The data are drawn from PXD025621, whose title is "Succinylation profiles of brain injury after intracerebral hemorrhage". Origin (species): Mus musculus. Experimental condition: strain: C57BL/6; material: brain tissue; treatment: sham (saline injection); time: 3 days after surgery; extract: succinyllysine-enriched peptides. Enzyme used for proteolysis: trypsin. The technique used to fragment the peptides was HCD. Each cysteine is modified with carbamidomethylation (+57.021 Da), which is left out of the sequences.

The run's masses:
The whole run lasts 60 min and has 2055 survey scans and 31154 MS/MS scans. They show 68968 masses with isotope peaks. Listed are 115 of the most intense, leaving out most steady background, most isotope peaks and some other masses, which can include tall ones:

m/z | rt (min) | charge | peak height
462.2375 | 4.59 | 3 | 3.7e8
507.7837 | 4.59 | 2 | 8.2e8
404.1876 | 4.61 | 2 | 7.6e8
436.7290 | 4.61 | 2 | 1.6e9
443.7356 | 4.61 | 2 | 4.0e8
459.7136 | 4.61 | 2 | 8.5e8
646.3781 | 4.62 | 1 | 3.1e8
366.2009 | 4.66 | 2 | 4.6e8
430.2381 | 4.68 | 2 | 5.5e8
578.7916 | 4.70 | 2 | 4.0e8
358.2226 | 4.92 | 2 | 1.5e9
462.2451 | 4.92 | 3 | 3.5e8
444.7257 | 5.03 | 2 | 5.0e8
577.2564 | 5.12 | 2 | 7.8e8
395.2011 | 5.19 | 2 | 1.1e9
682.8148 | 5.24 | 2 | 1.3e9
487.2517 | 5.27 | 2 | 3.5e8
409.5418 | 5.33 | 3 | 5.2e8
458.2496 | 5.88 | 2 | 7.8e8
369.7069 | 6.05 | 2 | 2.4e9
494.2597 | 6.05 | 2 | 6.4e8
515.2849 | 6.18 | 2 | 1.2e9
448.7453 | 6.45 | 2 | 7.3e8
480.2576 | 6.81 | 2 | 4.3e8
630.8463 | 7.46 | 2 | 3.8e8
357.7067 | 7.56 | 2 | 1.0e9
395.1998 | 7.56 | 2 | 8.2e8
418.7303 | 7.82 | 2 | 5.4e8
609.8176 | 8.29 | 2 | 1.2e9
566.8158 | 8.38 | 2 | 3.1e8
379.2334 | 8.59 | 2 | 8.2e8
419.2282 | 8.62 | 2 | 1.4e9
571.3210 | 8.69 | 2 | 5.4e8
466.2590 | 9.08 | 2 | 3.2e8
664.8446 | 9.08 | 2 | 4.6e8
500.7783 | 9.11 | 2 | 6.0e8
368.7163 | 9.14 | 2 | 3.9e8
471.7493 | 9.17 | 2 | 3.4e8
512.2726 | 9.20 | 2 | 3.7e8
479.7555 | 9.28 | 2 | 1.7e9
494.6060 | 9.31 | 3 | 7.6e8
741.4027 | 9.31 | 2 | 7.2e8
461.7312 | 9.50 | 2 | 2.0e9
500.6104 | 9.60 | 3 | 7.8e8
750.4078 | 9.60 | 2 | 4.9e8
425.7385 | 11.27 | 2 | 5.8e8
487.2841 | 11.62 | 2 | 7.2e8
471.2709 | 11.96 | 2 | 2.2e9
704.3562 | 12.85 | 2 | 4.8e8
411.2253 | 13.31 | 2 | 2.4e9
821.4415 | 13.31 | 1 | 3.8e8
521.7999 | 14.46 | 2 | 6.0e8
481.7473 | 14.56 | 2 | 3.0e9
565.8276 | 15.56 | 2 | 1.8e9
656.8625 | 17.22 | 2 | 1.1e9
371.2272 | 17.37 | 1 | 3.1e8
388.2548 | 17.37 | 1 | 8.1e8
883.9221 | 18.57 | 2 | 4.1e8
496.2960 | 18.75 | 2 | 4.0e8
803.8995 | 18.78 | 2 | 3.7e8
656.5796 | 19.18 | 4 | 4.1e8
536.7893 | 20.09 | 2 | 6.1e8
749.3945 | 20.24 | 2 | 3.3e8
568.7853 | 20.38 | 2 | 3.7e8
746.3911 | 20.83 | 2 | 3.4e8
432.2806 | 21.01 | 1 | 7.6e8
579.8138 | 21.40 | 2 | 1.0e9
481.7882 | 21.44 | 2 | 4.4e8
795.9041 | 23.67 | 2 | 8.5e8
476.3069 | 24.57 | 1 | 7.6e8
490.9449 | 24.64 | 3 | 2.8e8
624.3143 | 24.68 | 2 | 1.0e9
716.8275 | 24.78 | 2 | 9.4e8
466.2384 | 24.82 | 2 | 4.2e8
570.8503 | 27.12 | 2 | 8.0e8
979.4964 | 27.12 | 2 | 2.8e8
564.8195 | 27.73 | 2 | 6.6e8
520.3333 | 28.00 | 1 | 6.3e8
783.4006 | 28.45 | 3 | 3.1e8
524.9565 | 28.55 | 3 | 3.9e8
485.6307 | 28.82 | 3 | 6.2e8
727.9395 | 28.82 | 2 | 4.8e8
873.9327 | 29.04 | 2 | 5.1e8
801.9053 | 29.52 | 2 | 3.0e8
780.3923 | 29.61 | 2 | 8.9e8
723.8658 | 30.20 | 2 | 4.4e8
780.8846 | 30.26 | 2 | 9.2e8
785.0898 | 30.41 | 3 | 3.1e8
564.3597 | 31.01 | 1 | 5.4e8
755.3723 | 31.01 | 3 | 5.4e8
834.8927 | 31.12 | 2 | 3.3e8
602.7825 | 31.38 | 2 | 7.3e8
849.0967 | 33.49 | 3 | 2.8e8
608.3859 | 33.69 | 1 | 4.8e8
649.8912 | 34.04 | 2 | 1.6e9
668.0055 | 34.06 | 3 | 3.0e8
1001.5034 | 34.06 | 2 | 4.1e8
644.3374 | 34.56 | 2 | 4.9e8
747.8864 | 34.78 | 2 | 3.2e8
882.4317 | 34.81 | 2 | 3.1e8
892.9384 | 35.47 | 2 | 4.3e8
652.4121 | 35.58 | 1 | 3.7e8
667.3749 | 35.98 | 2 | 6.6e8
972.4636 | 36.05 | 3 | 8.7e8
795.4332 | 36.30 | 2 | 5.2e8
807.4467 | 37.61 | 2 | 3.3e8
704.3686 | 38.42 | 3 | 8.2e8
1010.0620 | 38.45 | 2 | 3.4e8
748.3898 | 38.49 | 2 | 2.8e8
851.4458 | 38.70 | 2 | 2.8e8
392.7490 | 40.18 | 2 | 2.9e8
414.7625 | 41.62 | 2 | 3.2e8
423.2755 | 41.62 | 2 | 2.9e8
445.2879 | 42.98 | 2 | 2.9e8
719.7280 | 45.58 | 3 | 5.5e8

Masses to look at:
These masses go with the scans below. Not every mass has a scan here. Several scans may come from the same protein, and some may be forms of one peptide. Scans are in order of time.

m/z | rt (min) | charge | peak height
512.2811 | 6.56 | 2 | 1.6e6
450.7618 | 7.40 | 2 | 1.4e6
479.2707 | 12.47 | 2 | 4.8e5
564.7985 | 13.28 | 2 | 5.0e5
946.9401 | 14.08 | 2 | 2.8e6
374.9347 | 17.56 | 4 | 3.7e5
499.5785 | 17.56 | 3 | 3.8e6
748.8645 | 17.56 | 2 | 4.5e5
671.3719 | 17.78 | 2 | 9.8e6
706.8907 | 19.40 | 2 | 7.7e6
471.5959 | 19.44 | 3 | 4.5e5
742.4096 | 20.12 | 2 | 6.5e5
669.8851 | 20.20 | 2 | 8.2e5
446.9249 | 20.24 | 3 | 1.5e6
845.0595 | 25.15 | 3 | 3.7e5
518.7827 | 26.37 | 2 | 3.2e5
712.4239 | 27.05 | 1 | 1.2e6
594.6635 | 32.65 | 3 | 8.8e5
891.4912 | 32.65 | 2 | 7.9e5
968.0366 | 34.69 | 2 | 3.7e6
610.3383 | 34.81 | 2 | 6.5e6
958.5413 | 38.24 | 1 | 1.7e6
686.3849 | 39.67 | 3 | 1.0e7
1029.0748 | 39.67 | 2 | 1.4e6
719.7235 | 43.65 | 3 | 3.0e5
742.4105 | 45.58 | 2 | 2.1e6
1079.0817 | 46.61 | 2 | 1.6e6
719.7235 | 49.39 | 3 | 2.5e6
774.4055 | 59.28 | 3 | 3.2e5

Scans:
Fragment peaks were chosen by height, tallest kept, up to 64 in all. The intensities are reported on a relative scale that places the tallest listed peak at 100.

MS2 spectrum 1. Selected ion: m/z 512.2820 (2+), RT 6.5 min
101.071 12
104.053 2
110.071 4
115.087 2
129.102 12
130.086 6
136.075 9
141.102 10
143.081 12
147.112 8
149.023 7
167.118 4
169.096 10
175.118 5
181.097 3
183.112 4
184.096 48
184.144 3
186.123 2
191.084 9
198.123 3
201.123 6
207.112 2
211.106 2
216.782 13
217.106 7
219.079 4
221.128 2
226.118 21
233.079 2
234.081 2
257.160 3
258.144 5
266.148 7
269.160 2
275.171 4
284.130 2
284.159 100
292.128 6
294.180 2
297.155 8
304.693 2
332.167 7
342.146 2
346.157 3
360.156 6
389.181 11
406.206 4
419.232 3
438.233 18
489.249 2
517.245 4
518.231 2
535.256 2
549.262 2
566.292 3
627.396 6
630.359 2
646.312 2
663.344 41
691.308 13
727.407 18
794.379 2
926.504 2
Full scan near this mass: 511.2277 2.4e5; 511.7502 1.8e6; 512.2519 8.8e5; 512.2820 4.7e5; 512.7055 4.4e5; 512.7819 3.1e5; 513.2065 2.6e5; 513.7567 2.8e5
Leading candidate: PAQPLK[Succinyl]NR
Probability correct: 40%
Protein: Carbonic anhydrase 2 (Ca2, P00920), if the peptide is right
Assignments: imm Q (101.071), a(2) (141.102), b(2) (169.096), y(1) (175.118), a(3) (269.160), b(3) (297.155), y(4) (630.359), y(5) (727.407), y(7) (926.504)

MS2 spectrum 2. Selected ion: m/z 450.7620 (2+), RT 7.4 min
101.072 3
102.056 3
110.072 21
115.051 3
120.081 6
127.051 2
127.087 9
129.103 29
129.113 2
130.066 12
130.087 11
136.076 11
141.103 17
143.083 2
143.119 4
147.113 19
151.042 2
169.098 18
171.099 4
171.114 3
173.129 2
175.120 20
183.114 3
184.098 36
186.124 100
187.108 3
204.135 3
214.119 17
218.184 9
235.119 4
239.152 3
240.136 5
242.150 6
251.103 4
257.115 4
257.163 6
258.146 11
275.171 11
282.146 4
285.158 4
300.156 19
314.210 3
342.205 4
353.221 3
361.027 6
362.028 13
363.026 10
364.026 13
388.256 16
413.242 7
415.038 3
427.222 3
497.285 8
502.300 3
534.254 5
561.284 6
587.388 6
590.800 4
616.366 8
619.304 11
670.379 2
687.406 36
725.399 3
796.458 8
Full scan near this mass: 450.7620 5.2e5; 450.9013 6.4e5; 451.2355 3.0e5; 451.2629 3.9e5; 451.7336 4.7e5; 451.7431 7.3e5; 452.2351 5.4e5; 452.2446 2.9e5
Leading candidate: NVAK[Succinyl]LQK
Probability correct: 99%
Protein: Cytoplasmic dynein 1 heavy chain 1 (Dync1h1, Q9JHU4)
Assignments: imm Q (101.072), y(1)-H2O (129.103), y(1)-NH3 (130.087), y(1) (147.113), a(2) (186.124), b(2) (214.119), a(3) (257.163), y(2)-NH3 (258.146), y(2) (275.171), b(3) (285.158), y(3) (388.256), int AK[Succinyl]L (413.242), y(4) (616.366), y(5)-NH3 (670.379), y(5) (687.406)

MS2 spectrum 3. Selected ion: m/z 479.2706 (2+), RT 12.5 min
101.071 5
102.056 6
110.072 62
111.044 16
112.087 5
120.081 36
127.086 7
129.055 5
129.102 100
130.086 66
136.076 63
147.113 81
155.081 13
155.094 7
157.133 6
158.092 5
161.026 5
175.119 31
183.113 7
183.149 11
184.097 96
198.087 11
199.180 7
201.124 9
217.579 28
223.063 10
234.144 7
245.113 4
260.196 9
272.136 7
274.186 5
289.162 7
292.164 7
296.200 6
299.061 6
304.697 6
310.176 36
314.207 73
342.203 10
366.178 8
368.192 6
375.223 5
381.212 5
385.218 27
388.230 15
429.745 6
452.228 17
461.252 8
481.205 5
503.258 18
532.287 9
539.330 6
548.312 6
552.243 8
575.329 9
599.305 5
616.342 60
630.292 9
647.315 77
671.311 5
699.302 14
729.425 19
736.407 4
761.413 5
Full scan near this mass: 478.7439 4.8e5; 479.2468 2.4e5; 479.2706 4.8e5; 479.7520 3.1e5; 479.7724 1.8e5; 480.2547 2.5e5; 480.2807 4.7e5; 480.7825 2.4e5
Leading candidate: K[Succinyl]IIDNVR
Probability correct: 95%
Protein: Cytoplasmic dynein 1 heavy chain 1 (Dync1h1, Q9JHU4)
Assignments: imm R-NH3 (112.087), y(1)-NH3 (158.092), y(1) (175.119), a(1) (201.124), y(2) (274.186), a(2) (314.207), b(2) (342.203), y(3) (388.230), y(4) (503.258), y(5) (616.342), y(6) (729.425)

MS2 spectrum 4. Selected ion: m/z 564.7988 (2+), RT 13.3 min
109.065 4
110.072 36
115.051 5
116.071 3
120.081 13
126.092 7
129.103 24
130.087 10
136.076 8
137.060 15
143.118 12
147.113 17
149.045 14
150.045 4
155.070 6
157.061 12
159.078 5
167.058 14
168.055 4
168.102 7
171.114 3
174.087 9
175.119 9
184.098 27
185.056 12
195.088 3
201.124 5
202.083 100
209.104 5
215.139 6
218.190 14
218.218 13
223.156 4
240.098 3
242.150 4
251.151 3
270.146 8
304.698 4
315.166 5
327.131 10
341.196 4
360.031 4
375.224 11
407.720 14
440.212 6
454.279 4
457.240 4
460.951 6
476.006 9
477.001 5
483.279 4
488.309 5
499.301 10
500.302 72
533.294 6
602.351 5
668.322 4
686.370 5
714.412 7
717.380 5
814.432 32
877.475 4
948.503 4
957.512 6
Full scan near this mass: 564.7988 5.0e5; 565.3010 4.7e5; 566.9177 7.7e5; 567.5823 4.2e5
Leading candidate: SNLPDNLK[Succinyl]K
Probability correct: 99%
Protein: Cytoplasmic dynein 1 heavy chain 1 (Dync1h1, Q9JHU4)
Assignments: y(1)-H2O (129.103), y(1)-NH3 (130.087), y(1) (147.113), a(2) (174.087), b(2)-NH3 (185.056), b(2) (202.083), b(3) (315.166), int PDN (327.131), y(2) (375.224), y(6)++ (407.720), int NLPD (440.212), y(3) (488.309), y(4) (602.351), int PDNLK[Succinyl] (668.322), y(5) (717.380), y(6) (814.432)

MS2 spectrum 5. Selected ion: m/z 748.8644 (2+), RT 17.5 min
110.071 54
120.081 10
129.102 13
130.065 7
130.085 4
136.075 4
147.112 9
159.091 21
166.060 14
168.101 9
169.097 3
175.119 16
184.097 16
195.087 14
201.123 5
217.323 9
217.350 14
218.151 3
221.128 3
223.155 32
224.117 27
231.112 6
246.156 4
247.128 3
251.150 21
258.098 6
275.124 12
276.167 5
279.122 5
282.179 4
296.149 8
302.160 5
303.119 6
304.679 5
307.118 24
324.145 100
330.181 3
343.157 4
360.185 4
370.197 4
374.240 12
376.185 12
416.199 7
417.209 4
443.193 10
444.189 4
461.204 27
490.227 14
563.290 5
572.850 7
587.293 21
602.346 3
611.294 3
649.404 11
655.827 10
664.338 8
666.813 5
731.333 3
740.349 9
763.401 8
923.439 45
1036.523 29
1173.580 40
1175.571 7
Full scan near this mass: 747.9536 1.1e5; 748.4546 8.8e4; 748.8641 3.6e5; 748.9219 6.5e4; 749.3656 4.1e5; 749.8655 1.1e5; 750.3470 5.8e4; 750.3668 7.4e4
Leading candidate: WHHICVTWTTR
Probability correct: 99%
Protein: Neuronal pentraxin-1 (Nptx1, Q62443)
Assignments: imm H (110.071), imm W (159.091), y(1) (175.119), int VT (201.123), int HI-CO (223.155), int HH-CO (247.128), int HI (251.150), int HH (275.124), y(2) (276.167), a(2) (296.149), b(2) (324.145), y(3)-NH3 (360.185), b(3)-H2O (443.193), b(3) (461.204), int TWTT (490.227), y(4) (563.290), y(9)++ (587.293), y(10)++ (655.827), y(5) (664.338), p-NH3++ (740.349), y(6) (763.401), y(7) (923.439), y(8) (1036.523), y(9) (1173.580)

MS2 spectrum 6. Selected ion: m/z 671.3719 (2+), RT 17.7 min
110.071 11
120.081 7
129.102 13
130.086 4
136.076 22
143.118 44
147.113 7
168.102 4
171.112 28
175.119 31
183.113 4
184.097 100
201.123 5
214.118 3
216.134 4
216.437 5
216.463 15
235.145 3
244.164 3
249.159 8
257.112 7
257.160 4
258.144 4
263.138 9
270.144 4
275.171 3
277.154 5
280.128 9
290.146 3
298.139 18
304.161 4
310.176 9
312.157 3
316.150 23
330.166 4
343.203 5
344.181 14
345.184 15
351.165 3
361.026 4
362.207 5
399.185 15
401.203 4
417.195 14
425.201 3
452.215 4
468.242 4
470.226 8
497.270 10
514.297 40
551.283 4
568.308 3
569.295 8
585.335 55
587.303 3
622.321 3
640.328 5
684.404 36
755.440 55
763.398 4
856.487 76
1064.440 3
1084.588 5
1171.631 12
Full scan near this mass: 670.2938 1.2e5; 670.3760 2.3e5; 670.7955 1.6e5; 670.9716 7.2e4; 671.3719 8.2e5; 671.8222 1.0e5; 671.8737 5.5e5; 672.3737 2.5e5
Leading candidate: AVSK[Succinyl]TAVAPIER
Probability correct: 90%
Protein: ADP/ATP translocase 1 (Slc25a4, P48962) (or a close relative)
Assignments: a(2) (143.118), b(2) (171.112), y(1) (175.119), b(3) (258.144), int SK[Succinyl]-H2O (298.139), y(2) (304.161), int K[Succinyl]T-H2O (312.157), int SK[Succinyl] (316.150), int K[Succinyl]T (330.166), int SK[Succinyl]T-H2O (399.185), int K[Succinyl]TA (401.203), int SK[Succinyl]T (417.195), b(4)-H2O (468.242), y(4)-NH3 (497.270), y(4) (514.297), y(5)-NH3 (568.308), b(5)-H2O (569.295), y(5) (585.335), b(5) (587.303), b(6)-H2O (640.328), y(6) (684.404), y(7) (755.440), y(8) (856.487), y(9) (1084.588), y(10) (1171.631)

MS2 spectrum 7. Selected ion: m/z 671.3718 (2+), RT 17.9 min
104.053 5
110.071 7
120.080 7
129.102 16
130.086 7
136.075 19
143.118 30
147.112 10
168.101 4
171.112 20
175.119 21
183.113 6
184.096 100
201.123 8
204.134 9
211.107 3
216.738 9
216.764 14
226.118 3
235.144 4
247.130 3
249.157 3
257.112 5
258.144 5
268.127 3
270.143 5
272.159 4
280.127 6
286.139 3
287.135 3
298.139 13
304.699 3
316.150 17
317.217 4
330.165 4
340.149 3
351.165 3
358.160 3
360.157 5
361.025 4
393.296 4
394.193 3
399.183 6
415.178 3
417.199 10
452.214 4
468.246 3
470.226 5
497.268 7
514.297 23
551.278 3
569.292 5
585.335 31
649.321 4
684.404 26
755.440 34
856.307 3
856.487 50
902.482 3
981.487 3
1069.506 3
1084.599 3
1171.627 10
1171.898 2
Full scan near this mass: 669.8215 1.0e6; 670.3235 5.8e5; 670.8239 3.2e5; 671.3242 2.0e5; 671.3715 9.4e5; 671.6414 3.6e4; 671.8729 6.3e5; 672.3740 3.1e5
Same precursor as scan 6 and at about the same time. The peaks in common include that scan's y(1), y(4), y(5), y(6), y(7), y(8), y(9) and y(10).
Leading candidate: AVSK[Succinyl]TAVAPIER
Probability correct: 90%
Protein: ADP/ATP translocase 1 (Slc25a4, P48962) (or a close relative)
Assignments: a(2) (143.118), b(2) (171.112), y(1) (175.119), b(3) (258.144), int TAV (272.159), y(2)-NH3 (287.135), int SK[Succinyl]-H2O (298.139), int SK[Succinyl] (316.150), int K[Succinyl]T (330.165), int SK[Succinyl]T (417.199), b(4)-H2O (468.246), y(4)-NH3 (497.268), y(4) (514.297), b(5)-H2O (569.292), y(5) (585.335), y(6) (684.404), y(7) (755.440), y(8) (856.487), y(9) (1084.599), y(10) (1171.627)

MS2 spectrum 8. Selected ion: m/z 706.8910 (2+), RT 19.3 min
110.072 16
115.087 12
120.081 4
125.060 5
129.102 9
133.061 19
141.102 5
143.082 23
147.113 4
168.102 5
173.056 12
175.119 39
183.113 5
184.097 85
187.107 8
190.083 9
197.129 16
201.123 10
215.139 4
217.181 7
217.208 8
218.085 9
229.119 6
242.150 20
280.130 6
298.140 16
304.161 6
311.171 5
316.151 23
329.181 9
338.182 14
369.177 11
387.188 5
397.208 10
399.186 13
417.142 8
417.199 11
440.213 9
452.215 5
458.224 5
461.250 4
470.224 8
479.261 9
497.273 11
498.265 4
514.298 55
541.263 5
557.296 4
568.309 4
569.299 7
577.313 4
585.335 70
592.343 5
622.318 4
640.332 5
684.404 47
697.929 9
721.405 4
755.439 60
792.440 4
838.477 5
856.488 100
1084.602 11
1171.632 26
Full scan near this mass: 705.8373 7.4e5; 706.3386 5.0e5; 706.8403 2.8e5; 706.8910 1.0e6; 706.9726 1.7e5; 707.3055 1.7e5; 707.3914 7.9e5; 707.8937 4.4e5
Compared with scan 6, the neutral mass is about 71.04 Da heavier. Recurring here: that scan's y(2), y(4), y(5), y(6), y(7), y(8), y(9) and y(10). Moved by the same mass: scan 6's b(2) to 242.150 (b(3) here), b(3) to 329.181 (b(4) here).
Leading candidate: AAVSK[Succinyl]TAVAPIER
Probability correct: 90%
Protein: ADP/ATP translocase 1 (Slc25a4, P48962) (or a close relative)
Assignments: a(2) (115.087), b(2) (143.082), y(1) (175.119), int VS (187.107), b(3) (242.150), int SK[Succinyl]-H2O (298.140), y(2) (304.161), b(4)-H2O (311.171), int SK[Succinyl] (316.151), b(4) (329.181), int SK[Succinyl]T-H2O (399.186), int SK[Succinyl]T (417.199), y(4)-NH3 (497.273), y(4) (514.298), b(5) (557.296), y(5)-NH3 (568.309), y(10)-H2O++ (577.313), y(5) (585.335), b(6)-H2O (640.332), y(6) (684.404), y(7) (755.439), y(8)-H2O (838.477), y(8) (856.488), y(9) (1084.602), y(10) (1171.632)

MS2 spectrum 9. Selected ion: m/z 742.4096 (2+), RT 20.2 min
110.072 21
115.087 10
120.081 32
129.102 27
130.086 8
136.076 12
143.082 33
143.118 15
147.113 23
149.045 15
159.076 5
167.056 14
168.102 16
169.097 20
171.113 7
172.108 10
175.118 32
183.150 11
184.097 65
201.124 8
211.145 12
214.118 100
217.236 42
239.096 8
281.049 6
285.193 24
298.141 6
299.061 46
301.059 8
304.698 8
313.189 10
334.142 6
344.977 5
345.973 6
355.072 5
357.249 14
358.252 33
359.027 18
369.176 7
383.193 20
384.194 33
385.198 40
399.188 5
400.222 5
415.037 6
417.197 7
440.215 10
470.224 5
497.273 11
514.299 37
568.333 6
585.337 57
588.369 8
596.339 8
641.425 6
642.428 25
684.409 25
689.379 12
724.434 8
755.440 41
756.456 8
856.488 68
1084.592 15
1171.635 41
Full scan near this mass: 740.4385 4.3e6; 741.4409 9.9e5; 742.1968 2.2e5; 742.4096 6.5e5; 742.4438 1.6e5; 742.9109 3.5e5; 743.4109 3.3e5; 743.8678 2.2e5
Against scan 8, this peptide measures about 71.04 Da heavier. Recurring here: scan 8's y(1), y(4), y(5), y(6), y(7), y(8), y(9) and y(10). Shifted by that mass: that scan's b(3) to 313.189 (b(4) here), b(4) to 400.222 (b(5) here).
Leading candidate: AAAVSK[Succinyl]TAVAPIER
Probability correct: 90%
Protein: ADP/ATP translocase 1 (Slc25a4, P48962) (or a close relative)
Assignments: a(2) (115.087), b(2) (143.082), y(1) (175.118), b(3) (214.118), a(4) (285.193), b(4) (313.189), int SK[Succinyl]T-H2O (399.188), b(5) (400.222), int SK[Succinyl]T (417.197), y(4)-NH3 (497.273), y(4) (514.299), y(5) (585.337), y(6) (684.409), y(7) (755.440), y(8) (856.488), y(9) (1084.592), y(10) (1171.635)

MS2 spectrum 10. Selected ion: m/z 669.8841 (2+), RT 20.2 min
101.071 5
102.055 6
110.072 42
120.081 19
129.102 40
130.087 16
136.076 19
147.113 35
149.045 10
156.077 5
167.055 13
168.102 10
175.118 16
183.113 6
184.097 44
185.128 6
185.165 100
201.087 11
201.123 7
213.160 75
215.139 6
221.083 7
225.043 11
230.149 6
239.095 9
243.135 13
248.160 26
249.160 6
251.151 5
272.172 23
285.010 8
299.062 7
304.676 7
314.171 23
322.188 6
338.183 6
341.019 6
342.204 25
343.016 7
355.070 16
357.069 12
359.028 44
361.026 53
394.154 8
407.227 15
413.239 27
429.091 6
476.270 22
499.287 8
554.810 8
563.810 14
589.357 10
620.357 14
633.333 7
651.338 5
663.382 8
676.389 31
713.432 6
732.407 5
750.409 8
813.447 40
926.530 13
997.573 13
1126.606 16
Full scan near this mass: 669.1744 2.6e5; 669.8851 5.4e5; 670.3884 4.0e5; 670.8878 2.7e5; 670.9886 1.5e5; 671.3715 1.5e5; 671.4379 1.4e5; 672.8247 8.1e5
Leading candidate: VLEALHSIK[Succinyl]TK
Probability correct: 99%
Protein: Carbonic anhydrase 2 (Ca2, P00920)
Assignments: imm E (102.055), imm H (110.072), y(1)-H2O (129.102), y(1)-NH3 (130.087), y(1) (147.113), int SI-H2O (183.113), int AL (185.128), a(2) (185.165), int EA (201.087), int SI (201.123), b(2) (213.160), int LE-CO (215.139), y(2)-H2O (230.149), int LE (243.135), y(2) (248.160), int LH (251.151), int LEA (314.171), int ALH (322.188), int LHS (338.183), b(3) (342.204), y(6)++ (407.227), b(4) (413.239), y(3) (476.270), y(8)++ (499.287), y(9)-H2O++ (554.810), y(9)++ (563.810), y(4) (589.357), y(10)++ (620.357), b(6) (663.382), y(5) (676.389), b(7)-H2O (732.407), b(7) (750.409), y(6) (813.447), y(7) (926.530), y(8) (997.573), y(9) (1126.606)

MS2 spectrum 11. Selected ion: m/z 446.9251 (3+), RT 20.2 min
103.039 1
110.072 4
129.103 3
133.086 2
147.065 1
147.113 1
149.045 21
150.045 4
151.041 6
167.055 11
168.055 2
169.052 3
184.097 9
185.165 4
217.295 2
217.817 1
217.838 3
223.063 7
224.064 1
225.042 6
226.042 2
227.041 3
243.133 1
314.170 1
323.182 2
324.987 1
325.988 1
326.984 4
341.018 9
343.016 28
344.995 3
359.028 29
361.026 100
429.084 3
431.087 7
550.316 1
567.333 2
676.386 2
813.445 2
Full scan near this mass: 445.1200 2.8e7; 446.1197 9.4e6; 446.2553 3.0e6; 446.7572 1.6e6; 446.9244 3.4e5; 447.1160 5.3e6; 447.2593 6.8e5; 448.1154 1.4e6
Same neutral mass as scan 10, in a different charge state and at about the same time. Recurring here: scan 10's y(1), y(5) and y(6).
Leading candidate: VLEALHSIK[Succinyl]TK
Probability correct: 85%
Protein: Carbonic anhydrase 2 (Ca2, P00920)
Assignments: imm H (110.072), y(1)-H2O (129.103), y(1) (147.113), a(2) (185.165), y(5) (676.386), y(6) (813.445)

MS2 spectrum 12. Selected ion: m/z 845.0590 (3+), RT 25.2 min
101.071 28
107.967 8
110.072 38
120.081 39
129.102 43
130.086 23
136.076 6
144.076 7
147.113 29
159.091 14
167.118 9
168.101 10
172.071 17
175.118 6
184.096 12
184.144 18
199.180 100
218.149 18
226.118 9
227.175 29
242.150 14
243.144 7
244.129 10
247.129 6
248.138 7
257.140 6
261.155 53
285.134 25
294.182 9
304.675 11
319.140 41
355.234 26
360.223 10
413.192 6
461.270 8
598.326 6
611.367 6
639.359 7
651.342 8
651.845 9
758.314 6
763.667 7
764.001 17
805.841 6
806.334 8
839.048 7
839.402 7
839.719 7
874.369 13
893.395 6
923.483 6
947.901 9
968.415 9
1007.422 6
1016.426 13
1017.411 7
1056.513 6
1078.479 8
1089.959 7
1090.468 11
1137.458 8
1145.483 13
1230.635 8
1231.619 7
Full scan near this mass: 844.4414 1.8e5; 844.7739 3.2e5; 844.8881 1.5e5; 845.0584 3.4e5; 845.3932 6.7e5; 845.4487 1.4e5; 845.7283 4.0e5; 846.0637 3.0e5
Leading candidate: LIQFHFHWGSSDGQGSEHTVNK + a sodium ion in place of a proton (+21.982 Da) (site open)
Probability correct: 90%
Protein: Carbonic anhydrase 2 (Ca2, P00920)
Assignments: imm Q (101.071), imm H (110.072), imm F (120.081), y(1)-H2O (129.102), y(1)-NH3 (130.086), y(1) (147.113), imm W (159.091), a(2) (199.180), b(2) (227.175), int IQ (242.150), y(2)-H2O (243.144), y(2)-NH3 (244.129), int FH-CO (257.140), y(2) (261.155), int FH (285.134), b(3) (355.234), y(3) (360.223), int QFH (413.192), y(4) (461.270), y(5) (598.326), a(5) (611.367), b(5) (639.359), y(15)++ (805.841), p-H2O+++ (839.048), y(16)++ (874.369), y(8) (893.395), b(7) (923.483), y(17)++ (947.901), b(17)++ (968.415), y(18)-H2O++ (1007.422), y(18)++ (1016.426), y(10) (1078.479), y(19)++ (1089.959), y(19)++ 13C (1090.468), y(20)-NH3++ (1145.483)

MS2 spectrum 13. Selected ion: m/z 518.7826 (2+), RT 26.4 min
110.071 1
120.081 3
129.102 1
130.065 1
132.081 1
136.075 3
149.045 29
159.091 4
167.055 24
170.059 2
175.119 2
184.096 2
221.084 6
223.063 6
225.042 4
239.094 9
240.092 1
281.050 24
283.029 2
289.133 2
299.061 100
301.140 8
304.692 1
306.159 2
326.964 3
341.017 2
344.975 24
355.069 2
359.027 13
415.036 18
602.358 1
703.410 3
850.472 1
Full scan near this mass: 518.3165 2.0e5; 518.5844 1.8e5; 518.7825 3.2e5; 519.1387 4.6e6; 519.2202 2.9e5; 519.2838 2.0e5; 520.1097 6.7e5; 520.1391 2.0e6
Leading candidate: WFTSQVIR
Probability correct: 85%
Protein: Cytoplasmic dynein 1 heavy chain 1 (Dync1h1, Q9JHU4)
Assignments: imm F (120.081), imm W (159.091), y(1) (175.119), a(2) (306.159), y(5) (602.358), y(6) (703.410), y(7) (850.472)

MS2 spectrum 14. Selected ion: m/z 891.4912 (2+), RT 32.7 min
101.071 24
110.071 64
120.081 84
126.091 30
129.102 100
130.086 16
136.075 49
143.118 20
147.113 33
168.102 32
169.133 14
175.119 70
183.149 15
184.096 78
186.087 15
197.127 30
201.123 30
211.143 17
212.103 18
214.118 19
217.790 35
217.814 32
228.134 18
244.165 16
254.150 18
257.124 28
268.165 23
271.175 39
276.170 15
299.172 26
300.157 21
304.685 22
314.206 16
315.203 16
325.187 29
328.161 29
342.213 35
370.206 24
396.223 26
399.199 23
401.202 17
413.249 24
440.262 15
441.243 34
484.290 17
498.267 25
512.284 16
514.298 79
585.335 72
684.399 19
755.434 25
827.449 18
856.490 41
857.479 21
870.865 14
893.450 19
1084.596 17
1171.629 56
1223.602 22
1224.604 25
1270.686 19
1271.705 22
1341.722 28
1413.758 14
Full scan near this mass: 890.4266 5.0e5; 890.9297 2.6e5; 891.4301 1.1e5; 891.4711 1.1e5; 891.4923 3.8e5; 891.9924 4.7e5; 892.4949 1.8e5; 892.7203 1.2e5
Relative to scan 9, this peptide measures about 298.16 Da heavier. The peaks in common include scan 9's y(1), y(4), y(5), y(6), y(7), y(8), y(9) and y(10). Moved by the same mass: that scan's b(2) to 441.243 (b(6) here), b(3) to 512.284 (b(7) here).
Leading candidate: AGGIAAAVSK[Succinyl]TAVAPIER
Probability correct: 90%
Protein: ADP/ATP translocase 1 (Slc25a4, P48962)
Assignments: a(2) (101.071), y(1) (175.119), b(3) (186.087), int AAA (214.118), int GGI (228.134), int VAP (268.165), a(4) (271.175), b(4) (299.172), a(5) (342.213), b(5) (370.206), int K[Succinyl]TA (401.202), a(6) (413.249), b(6) (441.243), a(7) (484.290), b(7) (512.284), y(4) (514.298), y(5) (585.335), y(6) (684.399), y(7) (755.434), y(16)++ (827.449), y(8) (856.490), y(9) (1084.596), y(10) (1171.629), y(11) (1270.686), y(12) (1341.722)

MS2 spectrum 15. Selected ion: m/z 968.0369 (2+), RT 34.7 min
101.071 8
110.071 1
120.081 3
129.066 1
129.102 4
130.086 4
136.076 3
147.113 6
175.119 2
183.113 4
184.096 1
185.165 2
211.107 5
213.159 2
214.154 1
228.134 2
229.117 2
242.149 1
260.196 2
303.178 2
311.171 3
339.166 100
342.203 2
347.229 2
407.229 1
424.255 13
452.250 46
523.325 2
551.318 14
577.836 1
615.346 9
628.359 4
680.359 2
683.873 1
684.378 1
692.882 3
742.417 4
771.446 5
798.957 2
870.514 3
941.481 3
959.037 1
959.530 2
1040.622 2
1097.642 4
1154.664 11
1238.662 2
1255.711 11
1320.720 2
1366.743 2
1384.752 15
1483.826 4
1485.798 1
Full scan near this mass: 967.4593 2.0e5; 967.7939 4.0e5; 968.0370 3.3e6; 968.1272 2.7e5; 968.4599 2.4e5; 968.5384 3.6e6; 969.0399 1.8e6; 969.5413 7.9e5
Leading candidate: [Gln->pyro-Glu]-QVQLVETGGGLVRPGNSLK
Probability correct: 99%
Protein: Anti-V3 immunglobulin heavy chain (A0A978W7C8)
Assignments: imm Q (101.071), y(1)-H2O (129.102), y(1)-NH3 (130.086), y(1) (147.113), a(2) (183.113), int LV-CO (185.165), b(2) (211.107), int LV (213.159), int QL-CO (214.154), int VQ (228.134), int VE (229.117), int QL (242.149), y(2) (260.196), a(3) (311.171), b(3) (339.166), int LVE (342.203), y(3) (347.229), a(4) (424.255), b(4) (452.250), a(5) (523.325), b(5) (551.318), y(12)++ (577.836), y(6) (615.346), y(13)++ (628.359), b(6) (680.359), y(14)-H2O++ (683.873), y(14)-H2O++ 13C (684.378), y(14)++ (692.882), y(15)++ (742.417), y(7) (771.446), y(16)++ (798.957), y(8) (870.514), p-H2O++ (959.037), p-NH3++ (959.530), y(10) (1040.622), y(11) (1097.642), y(12) (1154.664), y(13) (1255.711), b(13) (1320.720), y(14)-H2O (1366.743), y(14) (1384.752), y(15) (1483.826)

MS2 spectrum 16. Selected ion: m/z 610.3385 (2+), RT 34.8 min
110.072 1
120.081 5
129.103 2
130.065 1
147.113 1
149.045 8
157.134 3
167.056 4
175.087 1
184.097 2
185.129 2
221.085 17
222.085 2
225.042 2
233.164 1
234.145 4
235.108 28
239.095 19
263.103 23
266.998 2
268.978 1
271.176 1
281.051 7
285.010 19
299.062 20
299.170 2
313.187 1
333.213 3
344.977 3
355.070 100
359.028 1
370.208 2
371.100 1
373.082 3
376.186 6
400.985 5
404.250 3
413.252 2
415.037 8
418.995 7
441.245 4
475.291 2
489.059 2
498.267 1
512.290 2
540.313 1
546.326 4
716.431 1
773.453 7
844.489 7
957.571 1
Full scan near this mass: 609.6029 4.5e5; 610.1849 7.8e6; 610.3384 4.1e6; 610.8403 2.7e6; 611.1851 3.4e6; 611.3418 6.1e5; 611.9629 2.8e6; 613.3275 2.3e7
Leading candidate: DFLAGGIAAAVSK
Probability correct: 99%
Protein: ADP/ATP translocase 1 (Slc25a4, P48962)
Assignments: imm F (120.081), y(1)-H2O (129.103), y(1) (147.113), y(2) (234.145), a(2) (235.108), b(2) (263.103), int LAGG (299.170), int GIAA (313.187), y(3) (333.213), b(3) (376.186), y(4) (404.250), y(5) (475.291), y(6) (546.326), y(8) (716.431), y(9) (773.453), y(10) (844.489), y(11) (957.571)

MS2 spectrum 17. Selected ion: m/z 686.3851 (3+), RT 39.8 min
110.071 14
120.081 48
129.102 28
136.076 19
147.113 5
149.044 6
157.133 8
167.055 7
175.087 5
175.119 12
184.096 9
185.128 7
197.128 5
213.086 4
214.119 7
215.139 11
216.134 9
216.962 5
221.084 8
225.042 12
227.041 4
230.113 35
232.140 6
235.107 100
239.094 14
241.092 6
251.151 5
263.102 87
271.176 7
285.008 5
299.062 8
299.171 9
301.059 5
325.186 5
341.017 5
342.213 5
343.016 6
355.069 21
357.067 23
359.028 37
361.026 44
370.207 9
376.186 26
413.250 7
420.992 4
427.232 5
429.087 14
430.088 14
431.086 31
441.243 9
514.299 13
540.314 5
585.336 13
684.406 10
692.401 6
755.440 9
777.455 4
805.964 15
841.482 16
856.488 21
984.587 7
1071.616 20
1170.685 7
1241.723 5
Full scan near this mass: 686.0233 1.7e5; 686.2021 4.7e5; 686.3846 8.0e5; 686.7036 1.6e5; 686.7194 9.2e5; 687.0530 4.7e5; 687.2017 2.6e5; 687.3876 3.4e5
Compared with scan 16, the neutral mass is about 837.47 Da heavier. Recurring here: scan 16's b(2) and b(3). Shifted by that mass: scan 16's y(1) to 984.587 (y(9) here), y(2) to 1071.616 (y(10) here), y(3) to 1170.685 (y(11) here), y(4) to 1241.723 (y(12) here).
Leading candidate: DFLAGGIAAAVSKTAVAPIER
Probability correct: 99%
Protein: ADP/ATP translocase 1 (Slc25a4, P48962)
Assignments: imm F (120.081), int LA-CO (157.133), y(1) (175.119), int LA (185.128), int AAA (214.119), int SK (216.134), a(2) (235.107), b(2) (263.102), int LAGG (299.171), b(3) (376.186), y(4) (514.299), y(5) (585.336), y(6) (684.406), y(14)++ (692.401), y(7) (755.440), y(16)++ (777.455), y(17)++ (805.964), y(18)++ (841.482), y(8) (856.488), y(9) (984.587), y(10) (1071.616), y(11) (1170.685), y(12) (1241.723)

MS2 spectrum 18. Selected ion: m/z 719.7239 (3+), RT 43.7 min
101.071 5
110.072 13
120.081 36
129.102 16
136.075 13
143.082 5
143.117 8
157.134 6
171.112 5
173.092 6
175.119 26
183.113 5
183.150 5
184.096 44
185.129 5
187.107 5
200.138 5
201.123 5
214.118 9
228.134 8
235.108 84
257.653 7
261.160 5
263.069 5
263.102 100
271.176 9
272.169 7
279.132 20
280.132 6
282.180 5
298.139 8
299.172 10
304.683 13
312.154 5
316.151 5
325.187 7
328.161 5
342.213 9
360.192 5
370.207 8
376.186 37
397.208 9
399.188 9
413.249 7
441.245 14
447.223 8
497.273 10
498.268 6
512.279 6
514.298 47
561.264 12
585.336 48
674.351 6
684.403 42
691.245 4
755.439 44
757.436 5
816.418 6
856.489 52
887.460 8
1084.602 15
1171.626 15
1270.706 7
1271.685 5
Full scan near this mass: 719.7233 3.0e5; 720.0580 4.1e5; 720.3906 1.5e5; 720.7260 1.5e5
Against scan 17, the neutral mass is about 100.02 Da heavier. The peaks in common include that scan's b(2), b(3), y(1), y(4), y(5), y(6), y(7) and y(8). Shifted by that mass: scan 17's y(9) to 1084.602, y(10) to 1171.626, y(11) to 1270.706.
Leading candidate: DFLAGGIAAAVSK[Succinyl]TAVAPIER
Probability correct: 99%
Protein: ADP/ATP translocase 1 (Slc25a4, P48962)
Assignments: imm F (120.081), int AA (143.082), int GI-CO (143.117), int LA-CO (157.134), int GI (171.112), int TA (173.092), y(1) (175.119), int LA (185.129), int VS (187.107), int AAA (214.118), int GGI (228.134), a(2) (235.108), y(4)++ (257.653), int FL (261.160), b(2) (263.102), int API (282.180), int SK[Succinyl]-H2O (298.139), int LAGG (299.172), int SK[Succinyl] (316.151), b(3) (376.186), b(4) (447.223), y(4)-NH3 (497.273), y(4) (514.298), b(6) (561.264), y(5) (585.336), b(7) (674.351), y(6) (684.403), y(7) (755.439), b(9) (816.418), y(8) (856.489), b(10) (887.460), y(9) (1084.602), y(10) (1171.626), y(11) (1270.706)

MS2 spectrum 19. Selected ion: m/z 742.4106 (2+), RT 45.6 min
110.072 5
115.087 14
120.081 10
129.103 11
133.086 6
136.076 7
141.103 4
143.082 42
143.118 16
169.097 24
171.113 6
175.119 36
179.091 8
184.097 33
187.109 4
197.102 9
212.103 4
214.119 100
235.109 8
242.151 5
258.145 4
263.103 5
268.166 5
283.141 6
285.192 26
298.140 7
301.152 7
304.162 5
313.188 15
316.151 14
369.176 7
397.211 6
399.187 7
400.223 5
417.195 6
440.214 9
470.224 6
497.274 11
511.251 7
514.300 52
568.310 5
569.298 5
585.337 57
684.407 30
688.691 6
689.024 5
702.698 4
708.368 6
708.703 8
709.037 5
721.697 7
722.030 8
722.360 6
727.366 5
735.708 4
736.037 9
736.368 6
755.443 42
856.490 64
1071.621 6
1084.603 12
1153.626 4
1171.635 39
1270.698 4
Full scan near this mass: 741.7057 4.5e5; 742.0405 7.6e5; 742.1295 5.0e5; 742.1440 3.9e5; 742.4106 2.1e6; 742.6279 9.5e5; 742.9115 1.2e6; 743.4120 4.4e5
The same precursor as scan 9, but 25 min later. Shared peaks include scan 9's y(1), y(4), y(5), y(6), y(7), y(8), y(9) and y(10).
Leading candidate: AAAVSK[Succinyl]TAVAPIER
Probability correct: 90%
Protein: ADP/ATP translocase 1 (Slc25a4, P48962) (or a close relative)
Assignments: a(2) (115.087), int AP-CO (141.103), b(2) (143.082), int AV-CO (143.118), int AP (169.097), int AV (171.113), y(1) (175.119), int VS (187.109), b(3) (214.119), int AAV (242.151), int AVS (258.145), int VAP (268.166), a(4) (285.192), int SK[Succinyl]-H2O (298.140), y(2) (304.162), b(4) (313.188), int SK[Succinyl] (316.151), b(5) (400.223), y(4)-NH3 (497.274), y(4) (514.300), y(5)-NH3 (568.310), y(5) (585.337), y(6) (684.407), y(7) (755.443), y(8) (856.490), y(9) (1084.603), y(10)-H2O (1153.626), y(10) (1171.635), y(11) (1270.698)

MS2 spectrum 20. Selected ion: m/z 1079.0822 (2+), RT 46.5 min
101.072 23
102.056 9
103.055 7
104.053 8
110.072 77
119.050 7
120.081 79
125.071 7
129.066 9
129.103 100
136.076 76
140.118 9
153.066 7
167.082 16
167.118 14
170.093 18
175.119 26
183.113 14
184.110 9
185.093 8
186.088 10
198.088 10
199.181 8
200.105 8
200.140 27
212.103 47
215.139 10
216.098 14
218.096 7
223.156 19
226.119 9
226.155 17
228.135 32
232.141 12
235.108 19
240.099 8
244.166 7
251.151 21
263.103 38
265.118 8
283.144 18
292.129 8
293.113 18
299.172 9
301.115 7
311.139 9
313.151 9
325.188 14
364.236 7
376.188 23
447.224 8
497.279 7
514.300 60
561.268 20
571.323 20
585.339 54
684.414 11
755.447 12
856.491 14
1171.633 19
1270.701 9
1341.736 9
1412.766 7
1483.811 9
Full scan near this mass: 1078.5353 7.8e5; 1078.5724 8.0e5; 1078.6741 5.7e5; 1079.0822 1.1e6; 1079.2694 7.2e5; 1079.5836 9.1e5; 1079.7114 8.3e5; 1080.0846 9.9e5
Same neutral mass as scan 18, in a different charge state, but 3 min later. Shared peaks include that scan's b(6), y(1), y(4), y(5), y(7), y(8), y(10) and y(11).
Leading candidate: DFLAGGIAAAVSK[Succinyl]TAVAPIER
Probability correct: 99%
Protein: ADP/ATP translocase 1 (Slc25a4, P48962)
Assignments: imm E (102.056), imm F (120.081), y(1) (175.119), int AGG (186.088), int GGI (228.135), a(2) (235.108), b(2) (263.103), int LAGG (299.172), b(3) (376.188), b(4) (447.224), y(4) (514.300), b(6) (561.268), y(5) (585.339), y(7) (755.447), y(8) (856.491), y(10) (1171.633), y(11) (1270.701), y(12) (1341.736), y(13) (1412.766), y(14) (1483.811)

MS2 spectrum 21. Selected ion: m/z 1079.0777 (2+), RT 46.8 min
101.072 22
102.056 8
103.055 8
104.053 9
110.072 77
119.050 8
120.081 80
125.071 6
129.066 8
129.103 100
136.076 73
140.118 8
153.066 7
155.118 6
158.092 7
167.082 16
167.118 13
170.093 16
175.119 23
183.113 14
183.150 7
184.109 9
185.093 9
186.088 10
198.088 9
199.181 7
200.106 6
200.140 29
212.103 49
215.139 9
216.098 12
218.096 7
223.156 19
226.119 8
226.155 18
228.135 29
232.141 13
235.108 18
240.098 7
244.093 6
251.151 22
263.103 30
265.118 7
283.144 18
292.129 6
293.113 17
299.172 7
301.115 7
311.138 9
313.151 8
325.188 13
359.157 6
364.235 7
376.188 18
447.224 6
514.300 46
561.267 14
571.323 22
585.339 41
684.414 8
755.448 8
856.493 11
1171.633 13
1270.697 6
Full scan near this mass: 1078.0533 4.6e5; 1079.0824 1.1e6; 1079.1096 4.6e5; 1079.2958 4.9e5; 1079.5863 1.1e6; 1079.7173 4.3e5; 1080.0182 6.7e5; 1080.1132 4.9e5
The same precursor as scan 20 and at about the same time. Recurring here: scan 20's b(6), y(1), y(4), y(5), y(7), y(8), y(10) and y(11).
Leading candidate: DFLAGGIAAAVSK[Succinyl]TAVAPIER
Probability correct: 99%
Protein: ADP/ATP translocase 1 (Slc25a4, P48962)
Assignments: imm E (102.056), imm F (120.081), y(1)-NH3 (158.092), y(1) (175.119), int AGG (186.088), int GGI (228.135), a(2) (235.108), b(2) (263.103), int LAGG (299.172), b(3) (376.188), b(4) (447.224), y(4) (514.300), b(6) (561.267), y(5) (585.339), y(6) (684.414), y(7) (755.448), y(8) (856.493), y(10) (1171.633), y(11) (1270.697)

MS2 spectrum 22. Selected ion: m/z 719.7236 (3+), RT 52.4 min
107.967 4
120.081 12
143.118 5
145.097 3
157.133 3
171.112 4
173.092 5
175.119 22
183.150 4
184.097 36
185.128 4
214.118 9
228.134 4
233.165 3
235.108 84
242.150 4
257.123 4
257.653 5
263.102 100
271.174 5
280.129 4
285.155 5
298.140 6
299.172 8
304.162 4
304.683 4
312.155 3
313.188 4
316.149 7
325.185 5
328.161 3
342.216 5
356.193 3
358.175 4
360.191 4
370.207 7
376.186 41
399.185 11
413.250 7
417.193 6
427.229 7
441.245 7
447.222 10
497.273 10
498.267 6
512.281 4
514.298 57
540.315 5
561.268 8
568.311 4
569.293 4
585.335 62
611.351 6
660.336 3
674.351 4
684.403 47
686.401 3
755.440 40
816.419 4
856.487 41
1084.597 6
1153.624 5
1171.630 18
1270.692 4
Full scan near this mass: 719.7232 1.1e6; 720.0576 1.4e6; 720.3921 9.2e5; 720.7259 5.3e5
The same neutral mass as scan 20, in a different charge state, but 6 min later. The peaks in common include scan 20's b(6), y(1), y(4), y(5), y(7), y(8), y(10) and y(11).
Leading candidate: DFLAGGIAAAVSK[Succinyl]TAVAPIER
Probability correct: 99%
Protein: ADP/ATP translocase 1 (Slc25a4, P48962)
Assignments: imm F (120.081), int GI-CO (143.118), int TA-CO (145.097), int LA-CO (157.133), int GI (171.112), int TA (173.092), y(1) (175.119), int LA (185.128), int AAA (214.118), int GGI (228.134), a(2) (235.108), int LAG (242.150), y(4)++ (257.653), b(2) (263.102), int SK[Succinyl]-H2O (298.140), int LAGG (299.172), y(2) (304.162), int GIAA (313.188), int SK[Succinyl] (316.149), b(3)-H2O (358.175), b(3) (376.186), b(4) (447.222), y(4)-NH3 (497.273), y(4) (514.298), b(6) (561.268), y(5)-NH3 (568.311), y(5) (585.335), b(7) (674.351), y(6) (684.403), y(7) (755.440), b(9) (816.419), y(8) (856.487), y(9) (1084.597), y(10)-H2O (1153.624), y(10) (1171.630), y(11) (1270.692)

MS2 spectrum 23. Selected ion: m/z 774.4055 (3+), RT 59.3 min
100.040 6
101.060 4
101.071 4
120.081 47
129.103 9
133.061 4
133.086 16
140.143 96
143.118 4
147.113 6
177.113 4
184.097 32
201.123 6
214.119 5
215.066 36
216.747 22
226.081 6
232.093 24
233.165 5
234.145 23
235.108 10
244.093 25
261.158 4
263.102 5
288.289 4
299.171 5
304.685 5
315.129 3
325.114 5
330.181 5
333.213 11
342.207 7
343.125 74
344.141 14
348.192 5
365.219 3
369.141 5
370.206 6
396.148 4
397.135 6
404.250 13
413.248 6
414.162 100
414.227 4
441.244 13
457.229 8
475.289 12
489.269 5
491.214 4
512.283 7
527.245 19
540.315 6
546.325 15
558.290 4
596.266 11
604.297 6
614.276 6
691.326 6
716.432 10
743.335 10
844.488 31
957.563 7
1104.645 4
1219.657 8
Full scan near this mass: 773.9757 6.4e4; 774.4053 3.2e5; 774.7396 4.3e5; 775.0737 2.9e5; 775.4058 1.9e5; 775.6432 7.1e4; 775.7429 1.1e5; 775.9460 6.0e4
Against scan 16, this peptide measures about 1101.53 Da heavier. Shared peaks include scan 16's y(1), y(2), y(3), y(4), y(5), y(6), y(8) and y(10).
Leading candidate: [Acetyl]-GDQALSFLK[Succinyl]DFLAGGIAAAVSK
Probability correct: 99%
Protein: ADP/ATP translocase 1 (Slc25a4, P48962)
Assignments: b(1) (100.040), imm Q (101.071), imm F (120.081), y(1)-H2O (129.103), y(1) (147.113), int LS (201.123), int AAA (214.119), b(2) (215.066), int FL-CO (233.165), y(2) (234.145), int SF (235.108), int DQ (244.093), int FL (261.158), int DF (263.102), int LAGG (299.171), a(3) (315.129), b(3)-H2O (325.114), int LSF-H2O (330.181), y(3) (333.213), b(3) (343.125), int LSF (348.192), b(4)-H2O (396.148), b(4)-NH3 (397.135), y(4) (404.250), b(4) (414.162), int LK[Succinyl]D (457.229), y(5) (475.289), int FLK[Succinyl] (489.269), int K[Succinyl]DF (491.214), b(5) (527.245), y(6) (546.325), b(6)-H2O (596.266), int FLK[Succinyl]D (604.297), b(6) (614.276), y(8) (716.432), b(7)-H2O (743.335), y(10) (844.488), y(12) (1104.645), y(13) (1219.657)

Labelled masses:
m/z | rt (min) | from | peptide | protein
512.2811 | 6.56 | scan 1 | PAQPLK[Succinyl]NR (only a guess) | Ca2, if the peptide is right
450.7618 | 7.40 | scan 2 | NVAK[Succinyl]LQK | Dync1h1
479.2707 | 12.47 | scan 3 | K[Succinyl]IIDNVR | Dync1h1
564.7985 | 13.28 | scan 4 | SNLPDNLK[Succinyl]K | Dync1h1
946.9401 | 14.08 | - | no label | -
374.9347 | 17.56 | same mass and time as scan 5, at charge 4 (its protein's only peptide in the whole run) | WHHICVTWTTR | Nptx1 (rests on one peptide)
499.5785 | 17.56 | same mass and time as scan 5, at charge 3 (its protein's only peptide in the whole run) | WHHICVTWTTR | Nptx1 (rests on one peptide)
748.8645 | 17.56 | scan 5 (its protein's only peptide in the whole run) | WHHICVTWTTR | Nptx1 (rests on one peptide)
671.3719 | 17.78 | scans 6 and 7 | AVSK[Succinyl]TAVAPIER | Slc25a4 (or a close relative)
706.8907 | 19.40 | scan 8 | AAVSK[Succinyl]TAVAPIER | Slc25a4 (or a close relative)
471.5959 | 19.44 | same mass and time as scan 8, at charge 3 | AAVSK[Succinyl]TAVAPIER | Slc25a4 (or a close relative)
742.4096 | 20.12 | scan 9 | AAAVSK[Succinyl]TAVAPIER | Slc25a4 (or a close relative)
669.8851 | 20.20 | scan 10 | VLEALHSIK[Succinyl]TK | Ca2
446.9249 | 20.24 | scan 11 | VLEALHSIK[Succinyl]TK | Ca2
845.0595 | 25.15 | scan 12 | LIQFHFHWGSSDGQGSEHTVNK + a sodium ion in place of a proton (+21.982 Da) (site open) | Ca2
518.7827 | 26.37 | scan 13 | WFTSQVIR | Dync1h1
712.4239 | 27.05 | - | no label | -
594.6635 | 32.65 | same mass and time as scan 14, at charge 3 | AGGIAAAVSK[Succinyl]TAVAPIER | Slc25a4
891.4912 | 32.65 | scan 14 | AGGIAAAVSK[Succinyl]TAVAPIER | Slc25a4
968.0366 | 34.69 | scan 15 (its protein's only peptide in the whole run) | [Gln->pyro-Glu]-QVQLVETGGGLVRPGNSLK | Anti-V3 immunglobulin heavy chain (A0A978W7C8) (rests on one peptide)
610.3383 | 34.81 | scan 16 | DFLAGGIAAAVSK | Slc25a4
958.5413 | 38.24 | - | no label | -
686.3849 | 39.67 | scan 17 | DFLAGGIAAAVSKTAVAPIER | Slc25a4
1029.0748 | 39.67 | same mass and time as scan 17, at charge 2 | DFLAGGIAAAVSKTAVAPIER | Slc25a4
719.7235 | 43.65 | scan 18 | DFLAGGIAAAVSK[Succinyl]TAVAPIER | Slc25a4
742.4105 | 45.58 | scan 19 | AAAVSK[Succinyl]TAVAPIER | Slc25a4 (or a close relative)
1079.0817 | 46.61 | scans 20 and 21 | DFLAGGIAAAVSK[Succinyl]TAVAPIER | Slc25a4
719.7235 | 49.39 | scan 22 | DFLAGGIAAAVSK[Succinyl]TAVAPIER | Slc25a4
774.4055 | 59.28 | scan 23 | [Acetyl]-GDQALSFLK[Succinyl]DFLAGGIAAAVSK | Slc25a4

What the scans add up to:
- Scans 2, 3, 4 and 13: 4 peptides of Cytoplasmic dynein 1 heavy chain 1 (Dync1h1, Q9JHU4). These scans cover residues 1644-1650, 2024-2032, 2284-2290 and 3051-3058 of its 4644 residues.
- Scans 6, 7, 8, 9, 14, 16, 17, 18, 19, 20, 21, 22 and 23: 7 peptides of ADP/ATP translocase 1 (Slc25a4, P48962). These scans cover residues 2-31 of its 298 residues. 3 of the peptides could also come from a close relative.
- Scans 10, 11 and 12: 2 peptides of Carbonic anhydrase 2 (Ca2, P00920). These scans cover residues 90-111 and 159-169 of its 260 residues. Scan 1 may belong here too.